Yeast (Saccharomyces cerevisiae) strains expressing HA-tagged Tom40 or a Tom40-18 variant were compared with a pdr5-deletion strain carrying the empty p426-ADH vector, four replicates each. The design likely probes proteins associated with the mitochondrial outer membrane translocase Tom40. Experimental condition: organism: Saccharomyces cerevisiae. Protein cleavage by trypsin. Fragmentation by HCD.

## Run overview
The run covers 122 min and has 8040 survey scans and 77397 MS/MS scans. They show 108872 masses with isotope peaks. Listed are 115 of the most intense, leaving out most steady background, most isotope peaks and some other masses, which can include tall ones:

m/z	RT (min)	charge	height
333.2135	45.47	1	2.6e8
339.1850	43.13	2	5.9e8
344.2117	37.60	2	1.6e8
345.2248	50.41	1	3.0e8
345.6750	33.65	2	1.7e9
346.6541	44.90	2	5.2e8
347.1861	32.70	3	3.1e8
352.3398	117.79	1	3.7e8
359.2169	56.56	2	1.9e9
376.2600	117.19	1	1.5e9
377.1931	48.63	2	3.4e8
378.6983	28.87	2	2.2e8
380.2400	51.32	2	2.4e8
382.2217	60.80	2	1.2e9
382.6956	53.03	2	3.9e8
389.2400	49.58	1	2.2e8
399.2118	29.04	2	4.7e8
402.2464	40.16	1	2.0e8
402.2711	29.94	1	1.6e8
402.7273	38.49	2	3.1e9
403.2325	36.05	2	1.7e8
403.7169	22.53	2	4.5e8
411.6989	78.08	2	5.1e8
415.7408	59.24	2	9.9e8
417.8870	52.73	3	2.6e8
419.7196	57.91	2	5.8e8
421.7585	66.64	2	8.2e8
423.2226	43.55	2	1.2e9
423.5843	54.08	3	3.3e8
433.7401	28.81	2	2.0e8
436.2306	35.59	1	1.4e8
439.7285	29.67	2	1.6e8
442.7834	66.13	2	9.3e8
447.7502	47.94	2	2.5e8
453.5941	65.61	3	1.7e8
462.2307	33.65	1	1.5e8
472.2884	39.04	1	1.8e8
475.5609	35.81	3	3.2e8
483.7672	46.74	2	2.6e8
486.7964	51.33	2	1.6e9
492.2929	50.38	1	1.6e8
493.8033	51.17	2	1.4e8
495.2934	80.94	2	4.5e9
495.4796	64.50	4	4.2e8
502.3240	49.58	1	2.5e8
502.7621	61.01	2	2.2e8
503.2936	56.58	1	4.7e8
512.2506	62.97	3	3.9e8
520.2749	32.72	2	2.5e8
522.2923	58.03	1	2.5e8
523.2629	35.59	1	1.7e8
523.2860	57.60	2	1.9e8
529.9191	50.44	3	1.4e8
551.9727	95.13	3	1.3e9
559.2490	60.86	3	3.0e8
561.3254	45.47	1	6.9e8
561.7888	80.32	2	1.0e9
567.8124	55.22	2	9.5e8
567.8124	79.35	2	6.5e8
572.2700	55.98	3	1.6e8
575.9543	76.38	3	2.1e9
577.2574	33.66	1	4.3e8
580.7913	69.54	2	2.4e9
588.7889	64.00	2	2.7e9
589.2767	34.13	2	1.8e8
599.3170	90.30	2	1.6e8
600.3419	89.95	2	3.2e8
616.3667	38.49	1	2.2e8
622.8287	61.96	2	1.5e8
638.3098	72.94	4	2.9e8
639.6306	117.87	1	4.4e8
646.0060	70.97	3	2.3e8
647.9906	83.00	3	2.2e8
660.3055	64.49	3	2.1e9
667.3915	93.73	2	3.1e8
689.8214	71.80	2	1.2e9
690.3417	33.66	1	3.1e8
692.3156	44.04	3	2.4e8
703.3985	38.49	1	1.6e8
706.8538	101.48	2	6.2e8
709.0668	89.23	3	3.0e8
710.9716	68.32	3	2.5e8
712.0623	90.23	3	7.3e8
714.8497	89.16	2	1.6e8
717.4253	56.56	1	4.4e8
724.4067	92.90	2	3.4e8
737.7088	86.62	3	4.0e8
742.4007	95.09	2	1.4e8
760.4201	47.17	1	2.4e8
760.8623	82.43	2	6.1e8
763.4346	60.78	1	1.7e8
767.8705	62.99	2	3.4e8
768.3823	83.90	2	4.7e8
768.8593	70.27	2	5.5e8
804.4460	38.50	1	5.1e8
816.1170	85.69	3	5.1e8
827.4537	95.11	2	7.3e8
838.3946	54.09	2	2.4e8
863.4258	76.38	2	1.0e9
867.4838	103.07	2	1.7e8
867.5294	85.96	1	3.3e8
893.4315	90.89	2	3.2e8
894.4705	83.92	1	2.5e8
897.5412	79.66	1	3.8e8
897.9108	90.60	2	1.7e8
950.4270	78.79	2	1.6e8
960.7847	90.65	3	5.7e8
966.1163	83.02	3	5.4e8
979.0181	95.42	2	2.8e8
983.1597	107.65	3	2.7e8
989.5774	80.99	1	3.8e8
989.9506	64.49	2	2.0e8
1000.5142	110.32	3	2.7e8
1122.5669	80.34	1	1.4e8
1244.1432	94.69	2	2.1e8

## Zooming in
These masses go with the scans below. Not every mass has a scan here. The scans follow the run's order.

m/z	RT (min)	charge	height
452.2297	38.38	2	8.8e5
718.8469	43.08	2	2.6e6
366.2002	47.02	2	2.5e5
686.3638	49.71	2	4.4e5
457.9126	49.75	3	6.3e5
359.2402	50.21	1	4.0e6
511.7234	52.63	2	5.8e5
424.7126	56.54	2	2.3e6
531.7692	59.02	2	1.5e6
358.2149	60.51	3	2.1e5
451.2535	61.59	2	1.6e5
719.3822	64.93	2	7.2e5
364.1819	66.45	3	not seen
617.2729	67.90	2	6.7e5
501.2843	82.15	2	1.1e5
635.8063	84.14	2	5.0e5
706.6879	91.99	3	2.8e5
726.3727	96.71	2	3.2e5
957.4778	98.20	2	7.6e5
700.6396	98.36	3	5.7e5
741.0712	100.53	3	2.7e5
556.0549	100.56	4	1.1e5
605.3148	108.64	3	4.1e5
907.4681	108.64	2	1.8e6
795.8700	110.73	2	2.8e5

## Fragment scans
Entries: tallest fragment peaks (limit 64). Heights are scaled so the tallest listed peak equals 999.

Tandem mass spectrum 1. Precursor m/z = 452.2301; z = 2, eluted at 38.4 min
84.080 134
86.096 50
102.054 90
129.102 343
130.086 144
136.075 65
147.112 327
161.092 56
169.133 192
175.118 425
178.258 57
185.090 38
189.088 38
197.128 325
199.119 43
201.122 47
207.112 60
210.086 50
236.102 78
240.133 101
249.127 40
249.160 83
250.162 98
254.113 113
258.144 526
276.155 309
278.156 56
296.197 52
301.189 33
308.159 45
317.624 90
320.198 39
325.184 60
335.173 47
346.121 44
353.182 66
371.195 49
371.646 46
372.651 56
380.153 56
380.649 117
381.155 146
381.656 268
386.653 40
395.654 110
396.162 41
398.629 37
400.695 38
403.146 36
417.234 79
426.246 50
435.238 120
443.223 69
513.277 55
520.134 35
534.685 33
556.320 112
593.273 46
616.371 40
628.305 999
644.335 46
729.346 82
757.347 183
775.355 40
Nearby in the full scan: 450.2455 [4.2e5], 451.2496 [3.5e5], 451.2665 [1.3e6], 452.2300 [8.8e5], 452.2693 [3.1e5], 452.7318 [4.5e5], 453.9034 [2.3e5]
Fragment ions: 628.305 = b5; 258.144 = y2-18; 129.102 = y1-18; 147.112 = y1; 276.155 = y2; 757.347 = b6; 130.086 = y1-17; 84.080 = imm. K-17; 102.054 = imm. E; 443.223 = precursor-18^2; 513.277 = b4; 86.096 = imm. L/I; 426.246 = b3; 199.119 = b1
Putative peptide: (+42.01)-RNLSDEK (prob. 75%)

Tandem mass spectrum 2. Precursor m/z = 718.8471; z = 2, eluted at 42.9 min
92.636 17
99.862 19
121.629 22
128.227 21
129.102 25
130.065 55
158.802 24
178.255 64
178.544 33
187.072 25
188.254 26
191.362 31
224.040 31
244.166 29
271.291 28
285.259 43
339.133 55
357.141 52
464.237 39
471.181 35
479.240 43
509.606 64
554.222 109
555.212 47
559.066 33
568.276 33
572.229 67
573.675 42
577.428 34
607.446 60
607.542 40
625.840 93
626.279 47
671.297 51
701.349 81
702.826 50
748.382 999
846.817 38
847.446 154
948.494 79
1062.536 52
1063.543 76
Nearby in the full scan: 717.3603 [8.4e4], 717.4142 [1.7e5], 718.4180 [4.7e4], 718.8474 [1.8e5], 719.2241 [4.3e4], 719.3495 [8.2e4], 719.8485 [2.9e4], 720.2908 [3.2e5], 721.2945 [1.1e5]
Fragment ions: 748.382 = y8; 847.446 = y9; 948.494 = y10; 572.229 = b6-18; 357.141 = b4-18; 1062.536 = y11; 671.297 = b7-18; 479.240 = y5; 471.181 = b5-18; 187.072 = b2; 129.102 = y1-18
Putative peptide: EGSTNTVPATSASSK (prob. 90%)

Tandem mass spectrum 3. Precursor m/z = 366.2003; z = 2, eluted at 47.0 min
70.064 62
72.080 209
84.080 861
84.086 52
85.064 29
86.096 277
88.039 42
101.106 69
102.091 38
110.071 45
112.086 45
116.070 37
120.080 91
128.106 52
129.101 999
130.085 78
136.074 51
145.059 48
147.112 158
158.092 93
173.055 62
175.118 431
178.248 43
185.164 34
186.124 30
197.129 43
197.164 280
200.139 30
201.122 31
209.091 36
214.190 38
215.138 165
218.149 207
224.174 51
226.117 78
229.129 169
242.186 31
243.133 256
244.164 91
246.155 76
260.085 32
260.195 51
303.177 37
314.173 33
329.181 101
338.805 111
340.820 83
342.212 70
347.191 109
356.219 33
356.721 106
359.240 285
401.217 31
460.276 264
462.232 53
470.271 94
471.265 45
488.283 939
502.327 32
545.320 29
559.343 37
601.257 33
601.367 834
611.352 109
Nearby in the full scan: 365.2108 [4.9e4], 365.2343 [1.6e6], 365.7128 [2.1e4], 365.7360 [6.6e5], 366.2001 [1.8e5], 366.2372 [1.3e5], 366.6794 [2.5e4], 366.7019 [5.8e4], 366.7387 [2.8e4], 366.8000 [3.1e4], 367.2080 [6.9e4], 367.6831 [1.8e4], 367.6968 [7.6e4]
Fragment ions: 129.101 = y1-18; 84.080 = imm. K-17; 86.096 = imm. L/I; 460.276 = y4; 72.080 = imm. V; 218.149 = y2; 147.112 = y1; 347.191 = y3; 329.181 = y3-18; 130.085 = y1-17; 101.106 = imm. K; 173.055 = b2; 145.059 = a2; 88.039 = a1; 559.343 = y5; 201.122 = y2-17; 200.139 = y2-18
Putative peptide: DGVIEAK (prob. 98%)

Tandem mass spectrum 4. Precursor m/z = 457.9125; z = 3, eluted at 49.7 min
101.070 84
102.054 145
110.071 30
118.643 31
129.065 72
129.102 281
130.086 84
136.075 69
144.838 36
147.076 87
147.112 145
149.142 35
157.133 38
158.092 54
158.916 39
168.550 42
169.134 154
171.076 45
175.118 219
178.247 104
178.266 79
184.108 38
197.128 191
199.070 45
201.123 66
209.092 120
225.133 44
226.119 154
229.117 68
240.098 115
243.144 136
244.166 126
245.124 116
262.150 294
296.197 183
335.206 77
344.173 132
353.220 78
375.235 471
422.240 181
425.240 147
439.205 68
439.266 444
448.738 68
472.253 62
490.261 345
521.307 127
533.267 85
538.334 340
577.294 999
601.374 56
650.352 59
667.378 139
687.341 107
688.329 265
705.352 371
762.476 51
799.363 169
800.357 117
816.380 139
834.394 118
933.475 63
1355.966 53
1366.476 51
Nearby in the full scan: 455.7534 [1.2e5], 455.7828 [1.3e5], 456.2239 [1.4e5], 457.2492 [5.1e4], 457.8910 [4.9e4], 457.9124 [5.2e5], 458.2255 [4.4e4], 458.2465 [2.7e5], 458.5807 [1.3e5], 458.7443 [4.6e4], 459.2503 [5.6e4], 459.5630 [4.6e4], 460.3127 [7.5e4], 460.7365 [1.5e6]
Fragment ions: 577.294 = y5; 375.235 = y3; 439.266 = b4; 705.352 = y6; 490.261 = y4; 538.334 = b5; 262.150 = y2; 688.329 = y6-17; 175.118 = y1; 197.128 = internal-PV; 296.197 = internal-PVV; 422.240 = b4-17; 169.134 = internal-PV-28; 226.119 = b2-17; 425.240 = internal-PVVE; 102.054 = imm. E; 667.378 = b6; 816.380 = y7-18; 243.144 = b2; 344.173 = y6-18^2; 521.307 = b5-17; 834.394 = y7; 245.124 = y2-17; 687.341 = y6-18; 101.070 = imm. Q; 229.117 = internal-VE; 201.123 = internal-IS; 472.253 = y4-18; 650.352 = b6-17; 158.092 = y1-17; 225.133 = b2-18
Putative peptide: NKPVVEQSDISR (prob. 99%)

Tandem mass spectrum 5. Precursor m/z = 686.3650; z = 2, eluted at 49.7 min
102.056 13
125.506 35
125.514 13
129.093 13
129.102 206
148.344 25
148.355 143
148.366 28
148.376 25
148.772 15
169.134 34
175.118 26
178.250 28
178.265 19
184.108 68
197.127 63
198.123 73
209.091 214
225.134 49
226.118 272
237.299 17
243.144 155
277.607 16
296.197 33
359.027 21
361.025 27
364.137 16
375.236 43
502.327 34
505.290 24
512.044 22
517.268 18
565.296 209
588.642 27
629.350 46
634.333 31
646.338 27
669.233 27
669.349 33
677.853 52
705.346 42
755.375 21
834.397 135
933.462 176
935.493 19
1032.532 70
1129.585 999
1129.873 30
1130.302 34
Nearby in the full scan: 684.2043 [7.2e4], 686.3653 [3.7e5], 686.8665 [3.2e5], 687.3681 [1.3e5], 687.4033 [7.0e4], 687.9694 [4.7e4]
The same neutral mass as scan 4, at another charge and at about the same time. Shared peaks include scan 4's b2, y1, y3, y6 and y7.
Fragment ions: 1129.585 = y10; 226.118 = b2-17; 565.296 = y10^2; 933.462 = y8; 243.144 = b2; 834.397 = y7; 1032.532 = y9; 197.127 = internal-PV; 677.853 = precursor-17^2; 225.134 = b2-18; 629.350 = y11^2; 375.236 = y3; 705.346 = y6; 169.134 = internal-PV-28; 296.197 = internal-PVV; 175.118 = y1; 102.056 = imm. E
Putative peptide: NKPVVEQSDISR (prob. 99%)

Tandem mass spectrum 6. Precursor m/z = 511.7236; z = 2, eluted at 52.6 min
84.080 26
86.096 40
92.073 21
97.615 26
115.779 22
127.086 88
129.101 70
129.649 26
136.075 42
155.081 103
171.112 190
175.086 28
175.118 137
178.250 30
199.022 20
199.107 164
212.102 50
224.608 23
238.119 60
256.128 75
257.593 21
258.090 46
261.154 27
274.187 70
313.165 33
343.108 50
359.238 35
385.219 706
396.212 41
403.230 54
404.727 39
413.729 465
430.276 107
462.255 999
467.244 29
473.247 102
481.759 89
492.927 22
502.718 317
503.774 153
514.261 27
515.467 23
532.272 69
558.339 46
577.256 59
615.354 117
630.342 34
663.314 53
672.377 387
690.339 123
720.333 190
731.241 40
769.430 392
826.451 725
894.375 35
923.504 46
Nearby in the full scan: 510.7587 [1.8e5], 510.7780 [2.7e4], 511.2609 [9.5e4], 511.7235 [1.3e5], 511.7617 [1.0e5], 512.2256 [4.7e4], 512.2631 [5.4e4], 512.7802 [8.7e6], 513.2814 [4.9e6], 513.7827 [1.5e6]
Fragment ions: 385.219 = y3-18; 502.718 = precursor-18^2; 720.333 = y6; 175.118 = y1; 274.187 = y2; 532.272 = y4; 403.230 = y3; 663.314 = y5; 343.108 = b3-17; 731.241 = b6-18; 894.375 = y7; 514.261 = y4-18
Putative peptide: QC[+71.0371]GMEEVR (prob. 90%)

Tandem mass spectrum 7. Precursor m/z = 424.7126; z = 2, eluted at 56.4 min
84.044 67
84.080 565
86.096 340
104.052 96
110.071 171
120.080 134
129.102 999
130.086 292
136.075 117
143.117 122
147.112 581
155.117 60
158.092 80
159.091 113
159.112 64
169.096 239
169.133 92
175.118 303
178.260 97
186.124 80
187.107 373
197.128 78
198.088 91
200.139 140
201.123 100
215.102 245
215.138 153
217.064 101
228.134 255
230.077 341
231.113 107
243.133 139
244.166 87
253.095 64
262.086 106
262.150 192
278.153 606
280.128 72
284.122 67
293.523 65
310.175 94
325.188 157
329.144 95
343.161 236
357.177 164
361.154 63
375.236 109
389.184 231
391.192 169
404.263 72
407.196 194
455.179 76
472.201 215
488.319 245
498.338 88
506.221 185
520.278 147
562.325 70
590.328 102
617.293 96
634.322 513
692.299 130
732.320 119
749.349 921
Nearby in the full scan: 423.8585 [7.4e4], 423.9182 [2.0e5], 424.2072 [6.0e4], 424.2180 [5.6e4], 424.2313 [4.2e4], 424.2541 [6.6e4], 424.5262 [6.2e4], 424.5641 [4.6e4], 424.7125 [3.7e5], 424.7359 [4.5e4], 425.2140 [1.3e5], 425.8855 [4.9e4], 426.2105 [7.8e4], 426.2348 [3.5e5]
Fragment ions: 129.102 = y1-18; 749.349 = y6; 278.153 = y2; 147.112 = y1; 84.080 = imm. K-17; 634.322 = y5; 187.107 = a2; 86.096 = imm. L/I; 130.086 = y1-17; 215.102 = b2; 343.161 = internal-DNL; 389.184 = y3-18; 472.201 = internal-DNLE; 407.196 = y3; 357.177 = internal-NLE; 520.278 = y4; 732.320 = y6-17; 104.052 = imm. M; 617.293 = y5-17; 329.144 = b3; 84.044 = imm. E-18
Putative peptide: VDNLEMK (prob. 99%)

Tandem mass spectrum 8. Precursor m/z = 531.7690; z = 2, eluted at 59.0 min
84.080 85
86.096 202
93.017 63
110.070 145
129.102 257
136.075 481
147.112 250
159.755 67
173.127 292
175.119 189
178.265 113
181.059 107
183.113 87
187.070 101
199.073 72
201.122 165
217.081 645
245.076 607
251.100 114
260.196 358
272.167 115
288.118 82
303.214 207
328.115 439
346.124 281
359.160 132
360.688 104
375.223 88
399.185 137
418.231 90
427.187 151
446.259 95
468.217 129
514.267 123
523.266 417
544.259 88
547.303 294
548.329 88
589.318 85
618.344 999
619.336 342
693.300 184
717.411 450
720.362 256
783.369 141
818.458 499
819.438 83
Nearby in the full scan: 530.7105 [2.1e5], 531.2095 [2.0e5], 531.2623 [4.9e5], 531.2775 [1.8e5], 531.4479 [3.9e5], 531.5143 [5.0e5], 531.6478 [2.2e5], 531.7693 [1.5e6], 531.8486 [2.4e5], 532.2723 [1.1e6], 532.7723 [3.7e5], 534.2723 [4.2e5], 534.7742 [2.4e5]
Fragment ions: 618.344 = y6; 217.081 = a2; 245.076 = b2; 818.458 = y8; 717.411 = y7; 328.115 = b3-18; 260.196 = y2; 547.303 = y5; 173.127 = internal-TV-28; 346.124 = b3; 129.102 = y1-18; 147.112 = y1; 86.096 = imm. L/I; 201.122 = internal-TV; 187.070 = internal-AD; 446.259 = y4; 375.223 = y3; 183.113 = internal-TV-18; 84.080 = imm. K-17; 288.118 = internal-TAD
Putative peptide: DETVATADIK (prob. 99%)

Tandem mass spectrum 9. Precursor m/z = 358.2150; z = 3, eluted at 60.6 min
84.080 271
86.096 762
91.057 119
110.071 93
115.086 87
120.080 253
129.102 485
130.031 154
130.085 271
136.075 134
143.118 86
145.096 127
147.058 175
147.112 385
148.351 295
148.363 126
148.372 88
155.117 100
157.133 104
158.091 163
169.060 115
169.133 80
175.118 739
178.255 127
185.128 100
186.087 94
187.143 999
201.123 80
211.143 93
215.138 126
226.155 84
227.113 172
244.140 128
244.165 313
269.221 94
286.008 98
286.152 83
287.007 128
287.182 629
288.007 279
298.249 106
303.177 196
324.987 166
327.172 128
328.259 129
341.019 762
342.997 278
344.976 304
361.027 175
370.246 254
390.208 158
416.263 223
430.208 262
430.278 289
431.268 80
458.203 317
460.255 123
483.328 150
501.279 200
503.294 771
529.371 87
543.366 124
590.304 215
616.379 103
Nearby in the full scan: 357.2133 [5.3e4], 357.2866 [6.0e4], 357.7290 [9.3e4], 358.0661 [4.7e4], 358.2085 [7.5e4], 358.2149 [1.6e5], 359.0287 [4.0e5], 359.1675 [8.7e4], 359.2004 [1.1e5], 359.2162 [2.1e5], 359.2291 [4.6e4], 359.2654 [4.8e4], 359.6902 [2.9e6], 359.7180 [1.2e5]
Fragment ions: 86.096 = imm. L/I; 175.118 = y1; 84.080 = imm. K-17; 370.246 = b4; 416.263 = y3; 590.304 = y4; 303.177 = y2; 158.091 = y1-17; 483.328 = b5; 286.152 = y2-17
Putative peptide: KAVAIC[+71.0371]LQR (prob. 90%)

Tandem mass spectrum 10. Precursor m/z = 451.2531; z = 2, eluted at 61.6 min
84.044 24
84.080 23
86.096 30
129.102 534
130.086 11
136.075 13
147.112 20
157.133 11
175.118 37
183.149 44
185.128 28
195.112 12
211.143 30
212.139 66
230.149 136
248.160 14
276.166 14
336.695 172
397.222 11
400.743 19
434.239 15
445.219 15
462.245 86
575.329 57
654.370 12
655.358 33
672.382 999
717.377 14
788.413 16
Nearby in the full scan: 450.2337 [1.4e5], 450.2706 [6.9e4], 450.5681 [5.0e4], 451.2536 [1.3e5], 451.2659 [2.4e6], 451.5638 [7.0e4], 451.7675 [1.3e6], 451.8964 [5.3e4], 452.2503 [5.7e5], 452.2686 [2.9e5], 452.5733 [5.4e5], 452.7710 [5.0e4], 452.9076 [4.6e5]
Fragment ions: 129.102 = y1-18; 86.096 = imm. L/I; 185.128 = b2; 84.044 = imm. E-18; 84.080 = imm. K-17; 147.112 = y1; 788.413 = y7; 717.377 = y6; 130.086 = y1-17; 157.133 = a2
Putative peptide: IADLVNEK (prob. 90%)

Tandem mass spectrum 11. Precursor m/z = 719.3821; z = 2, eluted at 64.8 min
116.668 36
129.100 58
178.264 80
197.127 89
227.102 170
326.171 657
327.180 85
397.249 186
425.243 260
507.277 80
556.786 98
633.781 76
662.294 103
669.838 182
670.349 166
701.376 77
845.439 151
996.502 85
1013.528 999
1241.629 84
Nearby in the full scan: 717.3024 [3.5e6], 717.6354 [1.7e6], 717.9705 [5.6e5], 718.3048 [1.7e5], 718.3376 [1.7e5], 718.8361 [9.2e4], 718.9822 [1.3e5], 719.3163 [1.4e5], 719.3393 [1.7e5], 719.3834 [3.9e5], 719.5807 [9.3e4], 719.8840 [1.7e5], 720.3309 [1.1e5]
Fragment ions: 1013.528 = y9; 326.171 = b3; 425.243 = b4; 669.838 = y12^2; 227.102 = internal-PE; 845.439 = y7; 197.127 = b2; 996.502 = y9-17; 1241.629 = y11
Putative peptide: VPEVPAPTKNEEK (prob. 90%)

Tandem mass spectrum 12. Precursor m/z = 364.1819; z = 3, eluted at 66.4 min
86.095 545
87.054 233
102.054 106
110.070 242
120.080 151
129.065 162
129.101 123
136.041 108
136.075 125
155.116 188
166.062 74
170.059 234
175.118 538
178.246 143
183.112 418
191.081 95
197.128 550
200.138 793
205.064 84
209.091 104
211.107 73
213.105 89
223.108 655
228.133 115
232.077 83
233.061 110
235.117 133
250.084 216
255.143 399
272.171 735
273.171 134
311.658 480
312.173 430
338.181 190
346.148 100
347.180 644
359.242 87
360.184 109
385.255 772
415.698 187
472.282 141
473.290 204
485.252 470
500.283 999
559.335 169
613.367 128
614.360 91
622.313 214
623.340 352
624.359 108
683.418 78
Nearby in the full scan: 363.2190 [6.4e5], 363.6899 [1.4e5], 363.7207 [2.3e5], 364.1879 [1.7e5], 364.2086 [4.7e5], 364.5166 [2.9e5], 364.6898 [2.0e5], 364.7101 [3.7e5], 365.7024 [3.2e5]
Fragment ions: 86.095 = imm. L/I; 175.118 = y1; 311.658 = y4^2; 485.252 = y3; 110.070 = imm. H; 622.313 = y4; 338.181 = y2; 415.698 = y6-18^2; 120.080 = imm. F; 136.075 = imm. Y; 360.184 = y5^2; 102.054 = a1
Putative peptide: EIEPHFYR (prob. 99%)

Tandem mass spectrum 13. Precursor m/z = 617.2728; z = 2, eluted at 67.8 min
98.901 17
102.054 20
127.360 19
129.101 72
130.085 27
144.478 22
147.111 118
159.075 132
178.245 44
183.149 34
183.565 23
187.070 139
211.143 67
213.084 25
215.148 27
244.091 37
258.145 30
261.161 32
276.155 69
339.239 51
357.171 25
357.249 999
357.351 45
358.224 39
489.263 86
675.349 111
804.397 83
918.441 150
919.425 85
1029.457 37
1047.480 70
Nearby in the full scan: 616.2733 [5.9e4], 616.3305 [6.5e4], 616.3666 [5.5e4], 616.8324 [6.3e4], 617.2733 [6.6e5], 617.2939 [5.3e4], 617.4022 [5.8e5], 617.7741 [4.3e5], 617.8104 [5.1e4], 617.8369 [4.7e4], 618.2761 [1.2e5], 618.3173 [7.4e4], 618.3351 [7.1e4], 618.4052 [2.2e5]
Fragment ions: 918.441 = y7; 187.070 = b2; 159.075 = a2; 147.111 = y1; 675.349 = y5; 489.263 = y4; 804.397 = y6; 129.101 = y1-18; 1047.480 = y8; 276.155 = y2; 1029.457 = y8-18; 258.145 = y2-18; 130.085 = y1-17; 102.054 = imm. E
Putative peptide: DAENEWNVEK (prob. 99%)

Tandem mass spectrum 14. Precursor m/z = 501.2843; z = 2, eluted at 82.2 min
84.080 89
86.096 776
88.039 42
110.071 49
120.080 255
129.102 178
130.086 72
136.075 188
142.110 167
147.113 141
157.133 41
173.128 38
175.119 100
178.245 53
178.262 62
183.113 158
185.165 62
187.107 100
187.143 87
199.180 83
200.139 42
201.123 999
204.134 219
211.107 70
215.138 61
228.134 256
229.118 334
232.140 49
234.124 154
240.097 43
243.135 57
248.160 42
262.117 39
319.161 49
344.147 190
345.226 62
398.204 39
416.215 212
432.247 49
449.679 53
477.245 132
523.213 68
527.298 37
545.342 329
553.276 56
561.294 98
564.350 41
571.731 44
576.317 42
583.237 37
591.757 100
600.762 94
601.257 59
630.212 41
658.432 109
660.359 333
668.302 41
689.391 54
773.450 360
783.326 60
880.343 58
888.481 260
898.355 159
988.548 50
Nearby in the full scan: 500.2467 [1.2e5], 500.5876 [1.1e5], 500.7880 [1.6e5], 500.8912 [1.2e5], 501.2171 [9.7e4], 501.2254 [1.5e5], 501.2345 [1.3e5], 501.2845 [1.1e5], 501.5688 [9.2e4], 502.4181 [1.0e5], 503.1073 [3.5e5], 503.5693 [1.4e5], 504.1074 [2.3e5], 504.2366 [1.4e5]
Fragment ions: 201.123 = a2; 86.096 = imm. L/I; 773.450 = y7; 229.118 = b2; 545.342 = y5; 888.481 = y8; 344.147 = b3; 658.432 = y6; 175.119 = y1; 211.107 = b2-18; 345.226 = y3; 232.140 = y2; 88.039 = imm. D
Putative peptide: IDDISLIGR (prob. 99%)

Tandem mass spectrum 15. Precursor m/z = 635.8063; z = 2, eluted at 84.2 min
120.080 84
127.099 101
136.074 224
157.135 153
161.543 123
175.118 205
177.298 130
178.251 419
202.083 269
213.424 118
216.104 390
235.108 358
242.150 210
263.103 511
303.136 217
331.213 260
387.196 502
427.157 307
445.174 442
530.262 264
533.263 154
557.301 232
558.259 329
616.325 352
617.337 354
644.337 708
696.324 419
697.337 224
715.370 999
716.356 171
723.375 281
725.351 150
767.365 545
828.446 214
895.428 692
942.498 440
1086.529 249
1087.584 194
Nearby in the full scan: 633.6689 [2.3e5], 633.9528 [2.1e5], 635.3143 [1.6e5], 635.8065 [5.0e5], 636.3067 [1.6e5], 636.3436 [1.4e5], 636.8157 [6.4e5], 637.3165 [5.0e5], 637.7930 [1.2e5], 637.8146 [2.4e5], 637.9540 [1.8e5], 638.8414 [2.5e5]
Fragment ions: 895.428 = y8; 767.365 = y7; 263.103 = b2; 696.324 = y6; 235.108 = a2; 558.259 = b5-17; 331.213 = y3; 136.074 = imm. Y; 175.118 = y1; 533.263 = y5; 120.080 = imm. F
Putative peptide: DFIQAYSDGVR (prob. 99%)

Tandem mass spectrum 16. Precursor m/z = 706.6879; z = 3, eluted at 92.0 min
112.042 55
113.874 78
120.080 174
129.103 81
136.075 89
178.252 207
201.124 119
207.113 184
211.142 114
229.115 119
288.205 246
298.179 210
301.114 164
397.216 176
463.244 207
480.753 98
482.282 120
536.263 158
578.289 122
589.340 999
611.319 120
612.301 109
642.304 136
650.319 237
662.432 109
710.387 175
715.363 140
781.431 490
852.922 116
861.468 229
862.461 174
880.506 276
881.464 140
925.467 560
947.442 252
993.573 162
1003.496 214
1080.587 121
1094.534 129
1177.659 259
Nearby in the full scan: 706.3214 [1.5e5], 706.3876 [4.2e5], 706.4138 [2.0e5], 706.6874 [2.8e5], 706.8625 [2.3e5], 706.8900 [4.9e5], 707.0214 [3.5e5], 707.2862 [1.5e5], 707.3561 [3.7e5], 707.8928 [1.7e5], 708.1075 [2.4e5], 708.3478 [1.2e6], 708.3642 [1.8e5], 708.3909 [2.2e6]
Fragment ions: 925.467 = y7; 947.442 = b9; 861.468 = y7-64; 463.244 = y7^2; 120.080 = imm. F; 301.114 = internal-N(+0.98)GQ; 642.304 = y10-17^2; 1094.534 = b10; 229.115 = b2; 201.124 = a2; 852.922 = y14^2; 129.103 = y1-18
Putative peptide: IN(+0.98)GQFGTVEFVPIHFM(+15.99)HK (prob. 50%)

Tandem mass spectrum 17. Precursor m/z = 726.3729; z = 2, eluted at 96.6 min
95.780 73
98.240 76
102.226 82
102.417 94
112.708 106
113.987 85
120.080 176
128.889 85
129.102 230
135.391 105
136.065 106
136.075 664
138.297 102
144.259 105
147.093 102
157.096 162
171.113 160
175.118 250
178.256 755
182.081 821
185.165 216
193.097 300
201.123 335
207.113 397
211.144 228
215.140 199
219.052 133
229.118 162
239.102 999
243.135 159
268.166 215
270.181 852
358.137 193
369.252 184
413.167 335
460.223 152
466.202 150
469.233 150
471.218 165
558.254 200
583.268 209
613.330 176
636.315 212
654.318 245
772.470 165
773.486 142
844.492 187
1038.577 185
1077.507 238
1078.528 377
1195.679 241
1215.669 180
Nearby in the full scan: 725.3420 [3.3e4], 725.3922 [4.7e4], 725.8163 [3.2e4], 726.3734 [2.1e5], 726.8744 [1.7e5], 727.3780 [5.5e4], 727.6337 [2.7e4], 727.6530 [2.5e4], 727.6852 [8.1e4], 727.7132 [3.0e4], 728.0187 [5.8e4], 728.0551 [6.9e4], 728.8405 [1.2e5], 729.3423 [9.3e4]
Fragment ions: 239.102 = y2; 270.181 = b3; 182.081 = y1; 136.075 = imm. Y; 413.167 = y4; 129.102 = a2; 358.137 = internal-NDQ; 369.252 = b4; 471.218 = internal-LNDQ; 157.096 = b2
Putative peptide: GVLVSLNDQISSGY (prob. 99%)

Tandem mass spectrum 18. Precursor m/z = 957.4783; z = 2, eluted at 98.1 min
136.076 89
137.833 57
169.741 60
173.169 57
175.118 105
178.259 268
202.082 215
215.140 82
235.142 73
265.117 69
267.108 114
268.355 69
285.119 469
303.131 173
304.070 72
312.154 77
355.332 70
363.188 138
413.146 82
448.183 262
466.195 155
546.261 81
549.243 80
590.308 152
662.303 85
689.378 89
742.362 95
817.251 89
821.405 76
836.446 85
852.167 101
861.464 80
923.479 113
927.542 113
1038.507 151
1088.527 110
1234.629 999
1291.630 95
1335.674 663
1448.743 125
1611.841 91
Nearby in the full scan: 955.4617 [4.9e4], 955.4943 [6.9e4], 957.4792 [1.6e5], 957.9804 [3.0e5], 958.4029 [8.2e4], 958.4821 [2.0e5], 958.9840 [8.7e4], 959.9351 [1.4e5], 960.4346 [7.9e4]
Fragment ions: 1234.629 = y11; 1335.674 = y12; 285.119 = b3-18; 448.183 = b4-18; 202.082 = b2; 303.131 = b3; 466.195 = b4; 590.308 = y5; 1038.507 = y9; 363.188 = y3; 1448.743 = y13; 923.479 = y8; 1611.841 = y14; 689.378 = y6; 136.076 = imm. Y; 836.446 = y7; 662.303 = b6-18; 215.140 = internal-IT; 312.154 = internal-PVD; 265.117 = internal-TY
Putative peptide: NSTYITPVDSFVNLSEK (prob. 99%)

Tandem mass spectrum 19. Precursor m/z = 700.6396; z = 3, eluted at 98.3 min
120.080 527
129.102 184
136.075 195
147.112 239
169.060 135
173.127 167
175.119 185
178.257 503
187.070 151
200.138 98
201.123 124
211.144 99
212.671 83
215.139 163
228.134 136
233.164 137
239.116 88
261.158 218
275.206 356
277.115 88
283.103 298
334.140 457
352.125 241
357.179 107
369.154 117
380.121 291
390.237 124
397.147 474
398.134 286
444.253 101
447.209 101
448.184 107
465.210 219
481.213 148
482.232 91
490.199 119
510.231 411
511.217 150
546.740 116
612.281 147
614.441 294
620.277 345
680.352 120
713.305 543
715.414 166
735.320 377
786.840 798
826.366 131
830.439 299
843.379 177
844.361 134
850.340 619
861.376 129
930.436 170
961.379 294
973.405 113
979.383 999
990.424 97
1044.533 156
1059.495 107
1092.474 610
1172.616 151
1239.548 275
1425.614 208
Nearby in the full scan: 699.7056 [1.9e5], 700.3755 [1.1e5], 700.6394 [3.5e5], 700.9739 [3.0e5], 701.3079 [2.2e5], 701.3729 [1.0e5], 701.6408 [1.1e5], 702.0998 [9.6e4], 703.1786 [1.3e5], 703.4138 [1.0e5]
Fragment ions: 979.383 = y8; 786.840 = y13^2; 850.340 = y7; 1092.474 = y9; 713.305 = y12^2; 120.080 = imm. F; 397.147 = b4-18; 334.140 = internal-FGE; 510.231 = b5-18; 735.320 = y6; 275.206 = y2; 620.277 = y5; 283.103 = b3-18; 961.379 = y8-18; 398.134 = b4-17; 1239.548 = y10; 147.112 = y1; 261.158 = internal-LF; 1425.614 = y12; 129.102 = y1-18; 843.379 = y14^2; 187.070 = b2; 511.217 = b5-17; 233.164 = internal-LF-28; 228.134 = internal-NL; 169.060 = b2-18; 844.361 = b8-17; 861.376 = b8; 390.237 = y3; 490.199 = y8^2; 546.740 = y9^2; 200.138 = internal-NL-28; 990.424 = b9-18
Putative peptide: EGNNLFGEFLEDDDDDKK (prob. 99%)

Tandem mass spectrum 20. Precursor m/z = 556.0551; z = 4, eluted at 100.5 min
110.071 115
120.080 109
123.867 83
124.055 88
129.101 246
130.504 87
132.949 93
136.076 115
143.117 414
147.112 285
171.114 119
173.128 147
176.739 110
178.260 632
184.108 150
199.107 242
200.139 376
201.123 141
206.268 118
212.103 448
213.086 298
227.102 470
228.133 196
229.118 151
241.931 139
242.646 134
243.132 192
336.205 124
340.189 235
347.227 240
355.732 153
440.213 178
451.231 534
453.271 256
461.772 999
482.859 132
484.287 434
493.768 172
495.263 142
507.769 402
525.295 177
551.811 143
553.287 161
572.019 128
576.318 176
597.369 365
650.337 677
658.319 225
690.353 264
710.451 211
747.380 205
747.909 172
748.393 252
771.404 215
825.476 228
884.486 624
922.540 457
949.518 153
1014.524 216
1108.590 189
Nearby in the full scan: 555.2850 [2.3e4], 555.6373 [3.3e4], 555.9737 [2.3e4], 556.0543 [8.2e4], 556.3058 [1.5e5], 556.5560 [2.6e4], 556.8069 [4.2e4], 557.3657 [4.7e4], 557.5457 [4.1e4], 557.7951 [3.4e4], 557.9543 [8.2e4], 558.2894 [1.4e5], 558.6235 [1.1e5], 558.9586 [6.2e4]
Fragment ions: 461.772 = y8^2; 650.337 = b12^2; 451.231 = b8^2; 922.540 = y8; 212.103 = b2; 484.287 = y4; 143.117 = internal-VA-28; 507.769 = b9^2; 200.139 = internal-NI-28; 597.369 = y5; 213.086 = internal-DP; 147.112 = y1; 690.353 = b13-17^2; 129.101 = y1-18; 347.227 = y3; 825.476 = y7; 1014.524 = b9; 710.451 = y6; 747.380 = b14-18^2; 228.133 = internal-NI; 1108.590 = y10; 440.213 = b4; 553.287 = b5; 355.732 = y6^2; 229.118 = internal-ID; 184.108 = a2; 173.128 = internal-SI-28; 201.123 = internal-SI; 242.646 = y4^2; 171.114 = internal-VA; 110.071 = imm. H
Putative peptide: PNIDLPHNLVADPDLLHSIK (prob. 98%)

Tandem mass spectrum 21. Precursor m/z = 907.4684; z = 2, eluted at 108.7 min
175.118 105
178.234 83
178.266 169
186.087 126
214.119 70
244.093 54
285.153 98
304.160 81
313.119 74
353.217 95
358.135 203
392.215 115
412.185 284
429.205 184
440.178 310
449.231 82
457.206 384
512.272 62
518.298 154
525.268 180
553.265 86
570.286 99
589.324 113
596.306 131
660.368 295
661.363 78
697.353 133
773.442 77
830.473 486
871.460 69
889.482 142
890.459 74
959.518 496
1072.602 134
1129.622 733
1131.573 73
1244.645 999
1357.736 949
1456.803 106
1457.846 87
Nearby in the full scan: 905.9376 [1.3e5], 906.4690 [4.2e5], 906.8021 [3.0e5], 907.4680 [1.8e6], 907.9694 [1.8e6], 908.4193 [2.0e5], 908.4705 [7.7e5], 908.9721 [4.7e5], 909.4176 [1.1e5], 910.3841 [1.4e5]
Fragment ions: 1244.645 = y12; 1357.736 = y13; 1129.622 = y11; 959.518 = y9; 830.473 = y8; 457.206 = b5; 440.178 = b5-17; 660.368 = y6; 358.135 = b4; 518.298 = y4; 1072.602 = y10; 186.087 = internal-AN; 589.324 = y5; 1456.803 = y14; 175.118 = y1; 570.286 = b6; 553.265 = b6-17; 304.160 = y2; 773.442 = y7; 214.119 = internal-NV; 244.093 = b3
Putative peptide: GDANVIDGLEGLAATIER (prob. 99%)

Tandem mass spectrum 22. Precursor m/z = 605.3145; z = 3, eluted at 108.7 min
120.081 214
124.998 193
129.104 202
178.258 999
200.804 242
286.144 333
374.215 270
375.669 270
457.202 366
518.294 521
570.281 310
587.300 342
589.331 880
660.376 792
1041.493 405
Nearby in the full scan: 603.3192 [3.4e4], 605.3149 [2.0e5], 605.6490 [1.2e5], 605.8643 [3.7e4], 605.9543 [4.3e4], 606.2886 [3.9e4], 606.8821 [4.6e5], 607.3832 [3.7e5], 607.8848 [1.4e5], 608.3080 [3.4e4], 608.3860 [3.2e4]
Same neutral mass as scan 21, at another charge and at about the same time. Recurring here: that scan's b5, b6, y4, y5 and y6.
Fragment ions: 589.331 = y5; 660.376 = y6; 518.294 = y4; 1041.493 = b11; 457.202 = b5; 570.281 = b6
Putative peptide: GDANVIDGLEGLAATIER (prob. 90%)

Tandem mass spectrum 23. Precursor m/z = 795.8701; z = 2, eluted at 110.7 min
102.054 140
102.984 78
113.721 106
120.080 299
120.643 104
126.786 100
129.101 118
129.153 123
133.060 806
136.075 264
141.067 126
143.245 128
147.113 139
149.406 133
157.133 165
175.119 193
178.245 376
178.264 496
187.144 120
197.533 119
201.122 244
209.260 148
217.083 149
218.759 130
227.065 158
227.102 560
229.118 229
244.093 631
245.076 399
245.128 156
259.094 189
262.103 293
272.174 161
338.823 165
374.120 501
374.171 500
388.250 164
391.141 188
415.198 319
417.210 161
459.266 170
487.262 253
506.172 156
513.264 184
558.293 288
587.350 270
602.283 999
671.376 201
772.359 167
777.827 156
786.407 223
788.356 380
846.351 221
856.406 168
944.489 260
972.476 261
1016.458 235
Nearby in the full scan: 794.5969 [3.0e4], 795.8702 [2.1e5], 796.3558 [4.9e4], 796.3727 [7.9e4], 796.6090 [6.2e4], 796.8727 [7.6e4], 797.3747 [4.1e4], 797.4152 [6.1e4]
Fragment ions: 602.283 = internal-PEFLD; 133.060 = y1; 244.093 = y2-18; 374.120 = y3-17; 374.171 = internal-PEF; 245.076 = y2-17; 788.356 = internal-PEFLDW; 415.198 = internal-LDW; 120.080 = imm. F; 262.103 = y2; 558.293 = b5; 972.476 = b8; 944.489 = a8; 786.407 = b7; 671.376 = b6; 391.141 = y3; 157.133 = a2; 506.172 = y4; 102.054 = imm. E
Putative peptide: LAPEFLDWLDEEN (prob. 99%)

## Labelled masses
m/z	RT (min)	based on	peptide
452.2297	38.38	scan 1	(+42.01)-RNLSDEK (uncertain)
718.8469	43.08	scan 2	EGSTNTVPATSASSK
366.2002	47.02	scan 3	DGVIEAK
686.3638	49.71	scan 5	NKPVVEQSDISR
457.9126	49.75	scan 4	NKPVVEQSDISR
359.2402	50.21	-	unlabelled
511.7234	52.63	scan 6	QC[+71.0371]GMEEVR
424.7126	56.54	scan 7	VDNLEMK
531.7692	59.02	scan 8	DETVATADIK
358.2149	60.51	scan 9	KAVAIC[+71.0371]LQR
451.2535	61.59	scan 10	IADLVNEK
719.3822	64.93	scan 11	VPEVPAPTKNEEK
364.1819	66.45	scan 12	EIEPHFYR
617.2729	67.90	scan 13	DAENEWNVEK
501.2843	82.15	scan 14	IDDISLIGR
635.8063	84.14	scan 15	DFIQAYSDGVR
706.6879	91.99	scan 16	IN(+0.98)GQFGTVEFVPIHFM(+15.99)HK (only a guess)
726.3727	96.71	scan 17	GVLVSLNDQISSGY
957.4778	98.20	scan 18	NSTYITPVDSFVNLSEK
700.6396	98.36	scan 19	EGNNLFGEFLEDDDDDKK
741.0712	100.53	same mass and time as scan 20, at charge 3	PNIDLPHNLVADPDLLHSIK
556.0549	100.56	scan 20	PNIDLPHNLVADPDLLHSIK
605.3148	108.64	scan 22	GDANVIDGLEGLAATIER
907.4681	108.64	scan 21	GDANVIDGLEGLAATIER
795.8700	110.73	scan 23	LAPEFLDWLDEEN